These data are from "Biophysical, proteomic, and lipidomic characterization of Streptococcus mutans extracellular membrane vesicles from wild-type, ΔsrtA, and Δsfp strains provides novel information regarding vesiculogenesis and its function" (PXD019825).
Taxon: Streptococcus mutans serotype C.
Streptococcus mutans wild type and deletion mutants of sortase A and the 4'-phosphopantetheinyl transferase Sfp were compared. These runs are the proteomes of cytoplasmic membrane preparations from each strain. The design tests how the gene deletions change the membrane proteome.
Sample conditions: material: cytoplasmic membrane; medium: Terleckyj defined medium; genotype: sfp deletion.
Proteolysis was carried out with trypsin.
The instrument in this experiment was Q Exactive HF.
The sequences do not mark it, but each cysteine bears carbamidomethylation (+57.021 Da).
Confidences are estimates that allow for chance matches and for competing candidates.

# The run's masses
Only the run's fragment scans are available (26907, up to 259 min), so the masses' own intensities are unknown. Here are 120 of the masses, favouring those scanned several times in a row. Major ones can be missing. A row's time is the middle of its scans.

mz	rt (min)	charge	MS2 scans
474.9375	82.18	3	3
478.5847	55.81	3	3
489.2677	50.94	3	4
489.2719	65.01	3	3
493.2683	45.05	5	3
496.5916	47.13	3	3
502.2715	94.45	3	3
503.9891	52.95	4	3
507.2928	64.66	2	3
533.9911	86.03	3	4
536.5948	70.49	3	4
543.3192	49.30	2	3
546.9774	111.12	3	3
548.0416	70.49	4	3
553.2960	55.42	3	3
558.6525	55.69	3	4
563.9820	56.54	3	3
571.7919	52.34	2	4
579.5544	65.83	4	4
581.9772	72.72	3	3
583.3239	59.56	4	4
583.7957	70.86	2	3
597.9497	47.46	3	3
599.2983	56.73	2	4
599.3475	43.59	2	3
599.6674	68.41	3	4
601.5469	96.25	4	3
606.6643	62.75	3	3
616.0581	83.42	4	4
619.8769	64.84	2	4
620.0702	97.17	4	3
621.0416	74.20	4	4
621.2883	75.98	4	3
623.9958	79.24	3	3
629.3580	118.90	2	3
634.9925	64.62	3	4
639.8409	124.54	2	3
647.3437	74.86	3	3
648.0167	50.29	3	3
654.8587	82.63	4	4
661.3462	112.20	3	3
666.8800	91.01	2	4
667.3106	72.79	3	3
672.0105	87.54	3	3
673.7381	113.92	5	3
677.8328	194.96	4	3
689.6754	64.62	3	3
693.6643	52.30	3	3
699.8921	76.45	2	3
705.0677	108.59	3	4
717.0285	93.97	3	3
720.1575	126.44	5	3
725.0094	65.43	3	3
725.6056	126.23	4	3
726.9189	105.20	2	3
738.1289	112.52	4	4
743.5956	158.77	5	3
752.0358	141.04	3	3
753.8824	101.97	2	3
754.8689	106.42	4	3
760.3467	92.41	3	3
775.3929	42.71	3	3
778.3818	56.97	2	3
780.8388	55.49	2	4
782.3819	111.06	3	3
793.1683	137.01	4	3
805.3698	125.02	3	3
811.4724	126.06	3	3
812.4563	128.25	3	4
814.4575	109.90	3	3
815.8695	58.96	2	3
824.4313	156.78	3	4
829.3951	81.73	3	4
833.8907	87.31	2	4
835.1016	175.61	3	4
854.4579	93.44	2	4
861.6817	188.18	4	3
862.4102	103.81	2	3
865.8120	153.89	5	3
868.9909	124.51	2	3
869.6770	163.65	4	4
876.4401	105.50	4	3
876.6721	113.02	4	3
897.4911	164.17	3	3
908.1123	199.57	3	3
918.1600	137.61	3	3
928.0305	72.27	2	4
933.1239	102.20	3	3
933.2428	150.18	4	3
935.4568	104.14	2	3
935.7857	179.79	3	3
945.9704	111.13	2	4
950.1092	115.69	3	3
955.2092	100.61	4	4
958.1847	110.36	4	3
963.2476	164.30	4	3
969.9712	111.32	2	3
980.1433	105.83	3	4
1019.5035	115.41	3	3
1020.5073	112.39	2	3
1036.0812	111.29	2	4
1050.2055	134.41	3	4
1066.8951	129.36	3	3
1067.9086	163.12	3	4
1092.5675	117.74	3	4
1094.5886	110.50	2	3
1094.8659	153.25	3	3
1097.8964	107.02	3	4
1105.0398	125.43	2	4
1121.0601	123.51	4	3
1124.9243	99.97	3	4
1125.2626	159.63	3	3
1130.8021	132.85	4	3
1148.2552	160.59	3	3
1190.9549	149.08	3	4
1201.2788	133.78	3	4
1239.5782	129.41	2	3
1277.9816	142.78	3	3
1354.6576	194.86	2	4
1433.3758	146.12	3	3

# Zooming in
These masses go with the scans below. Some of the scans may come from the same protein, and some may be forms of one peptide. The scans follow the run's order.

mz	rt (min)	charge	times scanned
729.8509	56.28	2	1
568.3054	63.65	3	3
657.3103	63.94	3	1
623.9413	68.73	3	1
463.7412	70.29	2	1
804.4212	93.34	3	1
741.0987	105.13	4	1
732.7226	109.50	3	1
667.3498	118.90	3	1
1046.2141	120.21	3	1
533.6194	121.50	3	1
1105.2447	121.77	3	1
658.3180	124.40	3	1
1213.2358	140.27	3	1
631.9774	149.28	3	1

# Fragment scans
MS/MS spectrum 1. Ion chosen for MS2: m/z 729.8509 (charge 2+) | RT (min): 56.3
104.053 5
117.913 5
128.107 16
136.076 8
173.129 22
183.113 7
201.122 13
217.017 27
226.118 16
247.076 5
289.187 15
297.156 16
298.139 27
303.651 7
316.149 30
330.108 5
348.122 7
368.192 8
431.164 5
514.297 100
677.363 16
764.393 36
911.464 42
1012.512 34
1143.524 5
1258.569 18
Proposed peptides:
- VTDMTFSYPQAAK - confident
From: ABC transporter ATP-binding protein (IGS65_002850, A0AAX1K4I5)
Ions assigned:
* 104.053 = imm. M
* 136.076 = imm. Y
* 173.129 = a2
* 183.113 = b2-H2O
* 201.122 = b2
* 226.118 = internal-PQ
* 247.076 = internal-DM
* 289.187 = y3
* 297.156 = internal-PQA
* 298.139 = b3-H2O
* 316.149 = b3
* 348.122 = internal-TDM
* 368.192 = internal-PQAA
* 514.297 = y5
* 677.363 = y6
* 764.393 = y7
* 911.464 = y8
* 1012.512 = y9
* 1258.569 = y11

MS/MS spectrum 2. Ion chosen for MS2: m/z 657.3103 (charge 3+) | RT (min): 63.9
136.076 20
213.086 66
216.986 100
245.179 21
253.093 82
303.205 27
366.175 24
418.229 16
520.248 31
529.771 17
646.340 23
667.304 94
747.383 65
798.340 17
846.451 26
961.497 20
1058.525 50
Proposed peptides:
- DHITAEMNPDVTDIDGVK - confident
From: D-alanyl-D-alanine carboxypeptidase family protein (IGS65_008015, A0A0A8K896)
Ions assigned:
* 213.086 = internal-PD
* 253.093 = b2
* 303.205 = y3
* 366.175 = b3
* 418.229 = y4
* 520.248 = b5-H2O
* 529.771 = y10++
* 646.340 = y6
* 667.304 = b6
* 747.383 = y7
* 798.340 = b7
* 846.451 = y8
* 961.497 = y9
* 1058.525 = y10

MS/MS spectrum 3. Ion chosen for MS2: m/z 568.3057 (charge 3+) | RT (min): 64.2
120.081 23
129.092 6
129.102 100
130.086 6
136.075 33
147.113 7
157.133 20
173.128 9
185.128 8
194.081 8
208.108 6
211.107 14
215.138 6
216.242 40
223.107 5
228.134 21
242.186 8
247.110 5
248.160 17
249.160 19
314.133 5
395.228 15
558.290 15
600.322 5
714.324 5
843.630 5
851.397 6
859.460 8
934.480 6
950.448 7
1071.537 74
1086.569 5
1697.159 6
Proposed peptides:
- VQYLKPDTSLYFTK - confident
From: Putative two-component membrane permease complex subunit SMU_746c (SMU_746c, Q8DUY4)
Ions assigned:
* 120.081 = imm. F
* 129.102 = y1-H2O
* 130.086 = y1-NH3
* 136.075 = imm. Y
* 147.113 = y1
* 211.107 = b2-NH3
* 228.134 = b2
* 242.186 = internal-LK
* 248.160 = y2
* 314.133 = internal-PDT
* 395.228 = y3
* 558.290 = y4
* 600.322 = y10++
* 859.460 = y7
* 1071.537 = y9

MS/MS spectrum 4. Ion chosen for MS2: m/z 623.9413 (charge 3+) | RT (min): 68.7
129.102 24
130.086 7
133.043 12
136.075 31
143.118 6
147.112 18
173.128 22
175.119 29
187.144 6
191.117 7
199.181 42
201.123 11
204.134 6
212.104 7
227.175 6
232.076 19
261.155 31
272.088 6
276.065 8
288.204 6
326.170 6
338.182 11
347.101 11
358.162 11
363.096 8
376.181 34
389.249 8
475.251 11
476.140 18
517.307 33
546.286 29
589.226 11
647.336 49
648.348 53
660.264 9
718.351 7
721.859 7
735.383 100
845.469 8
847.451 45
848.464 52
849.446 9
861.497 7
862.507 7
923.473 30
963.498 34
Proposed peptides:
- CADELASCDLSMQTIR - confident
From: GTP pyrophosphokinase family protein (IGS65_003565, A0AAX1K446)
Ions assigned:
* 133.043 = a1
* 173.128 = internal-LS-CO
* 175.119 = y1
* 201.123 = internal-LS
* 232.076 = b2
* 276.065 = internal-CD
* 288.204 = y2
* 347.101 = b3
* 358.162 = internal-DEL
* 363.096 = internal-SCD
* 389.249 = y3
* 476.140 = b4
* 517.307 = y4
* 589.226 = b5
* 648.348 = y5
* 660.264 = b6
* 718.351 = y6-NH3
* 735.383 = y6
* 848.464 = y7
* 963.498 = y8
Probable co-eluting peptide: LITVHMGNGVSLTAVDGGK [z=3] - y1 147.112, y2 204.134, b2 227.175, y3 261.155, y4 376.181, y5 475.251, y6 546.286, y7 647.336, y9 847.451, b9 923.473

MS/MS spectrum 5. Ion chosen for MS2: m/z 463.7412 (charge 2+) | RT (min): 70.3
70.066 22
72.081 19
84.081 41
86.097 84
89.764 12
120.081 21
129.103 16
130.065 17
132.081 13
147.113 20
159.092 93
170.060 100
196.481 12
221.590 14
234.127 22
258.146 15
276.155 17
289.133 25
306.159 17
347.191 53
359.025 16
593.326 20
Proposed peptides:
- WFFVAEK - confident
From: Class I SAM-dependent methyltransferase (IGS65_009400, A0AAX1K2L8)
Ions assigned:
* 72.081 = imm. V
* 84.081 = imm. K-NH3
* 120.081 = imm. F
* 129.103 = y1-H2O
* 147.113 = y1
* 159.092 = imm. W
* 258.146 = y2-H2O
* 276.155 = y2
* 306.159 = a2
* 347.191 = y3
* 593.326 = y5

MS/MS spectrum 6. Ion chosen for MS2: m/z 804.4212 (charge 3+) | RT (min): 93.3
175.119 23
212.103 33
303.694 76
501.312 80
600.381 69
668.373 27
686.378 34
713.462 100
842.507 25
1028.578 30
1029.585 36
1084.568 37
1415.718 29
Proposed peptides:
- SKQTAGLPNVSANDWELVLVNR - fairly confident
From: D-alanyl-D-alanine carboxypeptidase family protein (IGS65_008015, A0A0A8K896)
Ions assigned:
* 175.119 = y1
* 212.103 = internal-PN
* 501.312 = y4
* 600.381 = y5
* 668.373 = b7-H2O
* 686.378 = b7
* 713.462 = y6
* 842.507 = y7
* 1028.578 = y8
* 1029.585 = y8 M+1
* 1415.718 = y12

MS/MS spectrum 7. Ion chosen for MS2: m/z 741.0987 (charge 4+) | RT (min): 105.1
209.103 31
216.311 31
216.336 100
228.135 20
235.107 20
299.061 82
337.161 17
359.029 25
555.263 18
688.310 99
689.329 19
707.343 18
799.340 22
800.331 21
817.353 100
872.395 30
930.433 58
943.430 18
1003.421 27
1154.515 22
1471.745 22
Proposed peptides:
- AHQAFDEAGNLKSEATVDFLESCFFK - fairly confident
From: Urocanate reductase (urdA, Q8DW88)
Ions assigned:
* 209.103 = b2
* 228.135 = internal-NL
* 337.161 = b3
* 555.263 = b5
* 688.310 = y5
* 799.340 = b7
* 800.331 = y6-NH3
* 817.353 = y6
* 930.433 = y7
* 1154.515 = b11

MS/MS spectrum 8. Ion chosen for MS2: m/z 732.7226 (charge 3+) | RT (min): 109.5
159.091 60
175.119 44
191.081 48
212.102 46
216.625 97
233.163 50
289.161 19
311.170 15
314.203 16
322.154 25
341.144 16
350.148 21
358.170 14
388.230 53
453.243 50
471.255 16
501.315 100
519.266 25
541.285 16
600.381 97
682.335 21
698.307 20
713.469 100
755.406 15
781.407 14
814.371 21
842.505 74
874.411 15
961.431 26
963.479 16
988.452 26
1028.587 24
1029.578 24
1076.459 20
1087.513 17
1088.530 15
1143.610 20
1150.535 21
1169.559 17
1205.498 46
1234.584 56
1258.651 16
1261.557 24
Against scan 6, this peptide measures about 215.10 Da lighter. The peaks in common include that scan's y1, y4, y5, y6, y7 and y8.
Proposed peptides:
- QTAGLPNVSANDWELVLVNR - fairly confident
From: D-alanyl-D-alanine carboxypeptidase family protein (IGS65_008015, A0A0A8K896)
Ions assigned:
* 159.091 = imm. W
* 175.119 = y1
* 212.102 = b2-H2O
* 289.161 = y2
* 311.170 = internal-PNV
* 341.144 = b4-NH3
* 358.170 = b4
* 388.230 = y3
* 453.243 = b5-H2O
* 471.255 = b5
* 501.315 = y4
* 600.381 = y5
* 713.469 = y6
* 842.505 = y7
* 1028.587 = y8
* 1143.610 = y9
* 1150.535 = b12-H2O

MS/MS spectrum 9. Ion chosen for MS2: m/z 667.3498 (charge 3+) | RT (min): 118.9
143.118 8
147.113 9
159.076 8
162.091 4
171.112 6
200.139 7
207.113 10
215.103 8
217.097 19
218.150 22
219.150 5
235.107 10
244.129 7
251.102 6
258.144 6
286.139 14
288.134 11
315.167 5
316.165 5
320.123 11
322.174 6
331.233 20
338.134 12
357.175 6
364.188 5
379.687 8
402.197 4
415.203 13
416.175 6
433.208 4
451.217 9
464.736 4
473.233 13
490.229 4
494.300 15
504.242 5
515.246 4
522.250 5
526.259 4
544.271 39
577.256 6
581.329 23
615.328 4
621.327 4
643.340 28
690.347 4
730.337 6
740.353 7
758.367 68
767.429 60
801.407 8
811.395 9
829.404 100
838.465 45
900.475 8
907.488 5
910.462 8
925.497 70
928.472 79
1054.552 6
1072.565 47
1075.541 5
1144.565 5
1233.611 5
Proposed peptides:
- KDSAAAVDAVFSAVSSYLAK - confident
From: DNA-binding protein HU (hup, Q9XB21)
Ions assigned:
* 143.118 = internal-AV-CO
* 147.113 = y1
* 159.076 = internal-SA
* 171.112 = internal-AV
* 200.139 = y2-H2O
* 207.113 = internal-FS-CO
* 215.103 = internal-VD
* 217.097 = internal-FS-H2O
* 218.150 = y2
* 235.107 = internal-FS
* 244.129 = b2
* 251.102 = internal-SY
* 258.144 = internal-SAV
* 286.139 = internal-AVD
* 320.123 = internal-SSY-H2O
* 322.174 = b7++
* 331.233 = y3
* 338.134 = internal-SSY
* 357.175 = internal-AAVD
* 364.188 = internal-SYL
* 379.687 = b8++
* 402.197 = b4
* 415.203 = b9++
* 433.208 = internal-DAVF
* 451.217 = internal-SSYL
* 464.736 = b10++
* 473.233 = b5
* 494.300 = y4
* 526.259 = b6-H2O
* 544.271 = b6
* 581.329 = y5
* 643.340 = b7
* 740.353 = b8-H2O
* 758.367 = b8
* 767.429 = y7
* 801.407 = a9
* 811.395 = b9-H2O
* 829.404 = b9
* 838.465 = y8
* 900.475 = a10
* 907.488 = y9-H2O
* 910.462 = b10-H2O
* 925.497 = y9
* 928.472 = b10
* 1054.552 = y10-H2O
* 1072.565 = y10
* 1075.541 = b11
* 1144.565 = b12-H2O
* 1233.611 = b13

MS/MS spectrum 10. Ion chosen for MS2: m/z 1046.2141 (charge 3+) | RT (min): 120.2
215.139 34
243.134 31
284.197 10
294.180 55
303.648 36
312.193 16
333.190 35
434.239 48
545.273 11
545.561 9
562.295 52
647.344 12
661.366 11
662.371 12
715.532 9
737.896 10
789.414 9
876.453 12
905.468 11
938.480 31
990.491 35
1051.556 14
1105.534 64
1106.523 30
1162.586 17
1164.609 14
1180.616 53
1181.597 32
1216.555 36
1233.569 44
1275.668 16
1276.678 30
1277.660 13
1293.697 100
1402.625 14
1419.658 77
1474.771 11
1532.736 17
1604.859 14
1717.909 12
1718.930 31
Proposed peptides: unassigned

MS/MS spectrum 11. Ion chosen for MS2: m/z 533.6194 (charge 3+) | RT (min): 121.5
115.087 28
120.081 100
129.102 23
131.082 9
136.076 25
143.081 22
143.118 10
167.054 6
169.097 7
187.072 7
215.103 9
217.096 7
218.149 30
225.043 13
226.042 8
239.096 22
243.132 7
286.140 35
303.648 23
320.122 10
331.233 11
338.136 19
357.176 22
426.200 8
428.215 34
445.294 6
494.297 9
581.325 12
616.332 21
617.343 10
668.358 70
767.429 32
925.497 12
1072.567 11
Compared with scan 9, the neutral mass is about 401.19 Da lighter. Shared peaks include scan 9's y2, y3, y4, y5, y7, y9 and y10. Moved by the same mass: scan 9's b6 to 143.081 (b2 here), b8 to 357.176 (b4 here), b9 to 428.215 (b5 here).
Proposed peptides:
- AAVDAVFSAVSSYLAK - confident
From: DNA-binding protein HU (hup, Q9XB21)
Ions assigned:
* 115.087 = a2
* 120.081 = imm. F
* 129.102 = y1-H2O
* 136.076 = imm. Y
* 143.081 = b2
* 187.072 = internal-DA
* 215.103 = internal-VD
* 218.149 = y2
* 286.140 = internal-AVD
* 320.122 = internal-SSY-H2O
* 331.233 = y3
* 338.136 = internal-SSY
* 357.176 = b4
* 428.215 = b5
* 494.297 = y4
* 581.325 = y5
* 668.358 = y6
* 767.429 = y7
* 925.497 = y9
* 1072.567 = y10

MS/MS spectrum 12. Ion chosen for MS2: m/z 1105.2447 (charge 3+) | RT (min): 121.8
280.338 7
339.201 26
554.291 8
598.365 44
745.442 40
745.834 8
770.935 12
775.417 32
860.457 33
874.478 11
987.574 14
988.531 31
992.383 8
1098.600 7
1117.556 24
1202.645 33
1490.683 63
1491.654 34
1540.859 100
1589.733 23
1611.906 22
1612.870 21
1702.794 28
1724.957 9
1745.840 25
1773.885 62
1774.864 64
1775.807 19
Proposed peptides:
- RITQVFDQEEEDVLAPLQSQLVSDDVLVK - fairly confident
From: ABC transporter ATP-binding protein (IGS65_002850, A0AAX1K4I5)
Ions assigned:
* 339.201 = internal-PLQ
* 554.291 = internal-PLQSQ
* 598.365 = b5
* 745.442 = b6
* 745.834 = b12++
* 770.935 = y14++
* 775.417 = y7
* 860.457 = b7
* 874.478 = y8
* 987.574 = y9
* 988.531 = b8
* 1098.600 = y10-NH3
* 1117.556 = b9
* 1202.645 = y11
* 1490.683 = b12
* 1540.859 = y14
* 1589.733 = b13
* 1611.906 = y15
* 1702.794 = b14
* 1724.957 = y16
* 1773.885 = b15

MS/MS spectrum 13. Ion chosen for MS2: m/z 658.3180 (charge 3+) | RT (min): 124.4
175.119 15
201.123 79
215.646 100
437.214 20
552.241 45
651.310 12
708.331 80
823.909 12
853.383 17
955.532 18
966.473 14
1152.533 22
Proposed peptides:
- DLDSVHWLADIGVDFDR - confident
From: Urocanate reductase (urdA, Q8DW88)
Ions assigned:
* 175.119 = y1
* 201.123 = a2
* 437.214 = y3
* 552.241 = y4
* 651.310 = y5
* 708.331 = y6
* 853.383 = b7
* 966.473 = b8
* 1152.533 = b10

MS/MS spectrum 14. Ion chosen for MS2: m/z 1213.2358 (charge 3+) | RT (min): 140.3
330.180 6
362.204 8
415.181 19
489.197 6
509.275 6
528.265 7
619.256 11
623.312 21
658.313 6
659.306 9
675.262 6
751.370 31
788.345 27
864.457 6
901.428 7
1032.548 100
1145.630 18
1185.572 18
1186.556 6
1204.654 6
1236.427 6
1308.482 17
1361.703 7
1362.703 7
Proposed peptides:
- ADIDIMEIANVPMFNETEDQTDLPAIQNFNTK - fairly confident
From: Urocanate reductase (urdA, Q8DW88)
Ions assigned:
* 362.204 = y3
* 415.181 = b4
* 489.197 = internal-DIME
* 509.275 = y4
* 528.265 = b5
* 619.256 = internal-PMFNE
* 623.312 = y5
* 659.306 = b6
* 751.370 = y6
* 788.345 = b7
* 864.457 = y7
* 901.428 = b8
* 1032.548 = y9
* 1145.630 = y10
* 1185.572 = b11
* 1361.703 = y12
* 1362.703 = y12 M+1

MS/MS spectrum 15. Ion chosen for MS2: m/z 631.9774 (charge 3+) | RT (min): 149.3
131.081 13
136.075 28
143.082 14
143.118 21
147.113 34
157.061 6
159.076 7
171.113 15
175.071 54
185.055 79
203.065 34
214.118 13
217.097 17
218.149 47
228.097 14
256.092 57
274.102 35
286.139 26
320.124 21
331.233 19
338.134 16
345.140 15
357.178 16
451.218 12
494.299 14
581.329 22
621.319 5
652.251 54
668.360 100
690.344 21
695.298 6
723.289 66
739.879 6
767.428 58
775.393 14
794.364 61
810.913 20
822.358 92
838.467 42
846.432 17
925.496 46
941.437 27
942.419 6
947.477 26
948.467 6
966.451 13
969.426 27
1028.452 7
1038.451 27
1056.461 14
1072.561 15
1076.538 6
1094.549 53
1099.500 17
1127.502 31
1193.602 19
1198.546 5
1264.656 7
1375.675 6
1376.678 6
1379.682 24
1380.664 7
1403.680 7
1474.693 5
Against scan 9, the neutral mass is about 106.12 Da lighter. Shared peaks include scan 9's y2, y3, y4, y5, y7, y8, y9 and y10. Shifted by that mass: that scan's b8 to 652.251 (b7 here), b9 to 723.289 (b8 here), b10 to 822.358 (b9 here), b11 to 969.426 (b10 here), b13 to 1127.502 (b12 here).
Proposed peptides:
- DSAAAVDAVFSAVSSYLAK with a sodium ion in place of a proton (+21.982 Da); the site is not settled - fairly confident
From: DNA-binding protein HU (hup, Q9XB21)
Ions assigned:
* 131.081 = internal-SA-CO
* 136.075 = imm. Y
* 143.082 = internal-AA
* 143.118 = internal-AV-CO
* 147.113 = y1
* 159.076 = internal-SA
* 171.113 = internal-AV
* 175.071 = a2
* 185.055 = b2-H2O
* 203.065 = b2
* 214.118 = internal-AAA
* 218.149 = y2
* 256.092 = b3-H2O
* 274.102 = b3
* 320.124 = internal-SSY-H2O
* 331.233 = y3
* 338.134 = internal-SSY
* 345.140 = b4
* 451.218 = internal-SSYL
* 494.299 = y4
* 581.329 = y5
* 652.251 = b7
* 668.360 = y6
* 690.344 = y13++
* 695.298 = a8
* 723.289 = b8
* 739.879 = y14++
* 767.428 = y7
* 775.393 = y15++
* 794.364 = a9
* 810.913 = y16++
* 822.358 = b9
* 838.467 = y8
* 846.432 = y17++
* 925.496 = y9
* 941.437 = a10
* 969.426 = b10
* 1038.451 = b11-H2O
* 1056.461 = b11
* 1072.561 = y10
* 1099.500 = a12
* 1127.502 = b12
* 1379.682 = y13

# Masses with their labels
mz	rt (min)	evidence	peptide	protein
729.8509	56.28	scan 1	VTDMTFSYPQAAK	ABC transporter ATP-binding protein (A0AAX1K4I5)
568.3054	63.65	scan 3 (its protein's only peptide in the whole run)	VQYLKPDTSLYFTK	SMU_746c (rests on one peptide)
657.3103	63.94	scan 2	DHITAEMNPDVTDIDGVK	D-alanyl-D-alanine carboxypeptidase family protein (A0A0A8K896)
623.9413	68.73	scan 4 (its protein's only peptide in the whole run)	CADELASCDLSMQTIR	GTP pyrophosphokinase family protein (A0AAX1K446) (rests on one peptide)
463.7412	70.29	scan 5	WFFVAEK	Class I SAM-dependent methyltransferase (A0AAX1K2L8)
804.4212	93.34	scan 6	SKQTAGLPNVSANDWELVLVNR	D-alanyl-D-alanine carboxypeptidase family protein (A0A0A8K896)
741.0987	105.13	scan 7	AHQAFDEAGNLKSEATVDFLESCFFK	urdA
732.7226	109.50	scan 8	QTAGLPNVSANDWELVLVNR	D-alanyl-D-alanine carboxypeptidase family protein (A0A0A8K896)
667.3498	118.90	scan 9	KDSAAAVDAVFSAVSSYLAK	hup
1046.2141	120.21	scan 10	unlabelled	-
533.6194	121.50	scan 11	AAVDAVFSAVSSYLAK	hup
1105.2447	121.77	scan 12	RITQVFDQEEEDVLAPLQSQLVSDDVLVK	ABC transporter ATP-binding protein (A0AAX1K4I5)
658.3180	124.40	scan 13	DLDSVHWLADIGVDFDR	urdA
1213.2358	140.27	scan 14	ADIDIMEIANVPMFNETEDQTDLPAIQNFNTK	urdA
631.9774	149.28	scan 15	DSAAAVDAVFSAVSSYLAK plus a sodium ion in place of a proton (+21.982 Da), site not determined	hup

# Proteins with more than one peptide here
- Scans 1 and 12: 2 peptides of ABC transporter ATP-binding protein (IGS65_002850, A0AAX1K4I5). These scans cover residues 305-346 of its 577 residues.
- Scans 2, 6 and 8: 3 peptides of D-alanyl-D-alanine carboxypeptidase family protein (IGS65_008015, A0A0A8K896). These scans cover residues 53-92 of its 249 residues.
- Scans 7, 13 and 14: 3 peptides of Urocanate reductase (urdA, Q8DW88). These scans cover residues 31-62, 146-171 and 442-458 of its 803 residues.
- Scans 9, 11 and 15: 3 peptides of DNA-binding protein HU (hup, Q9XB21). These scans cover residues 20-39 of its 91 residues.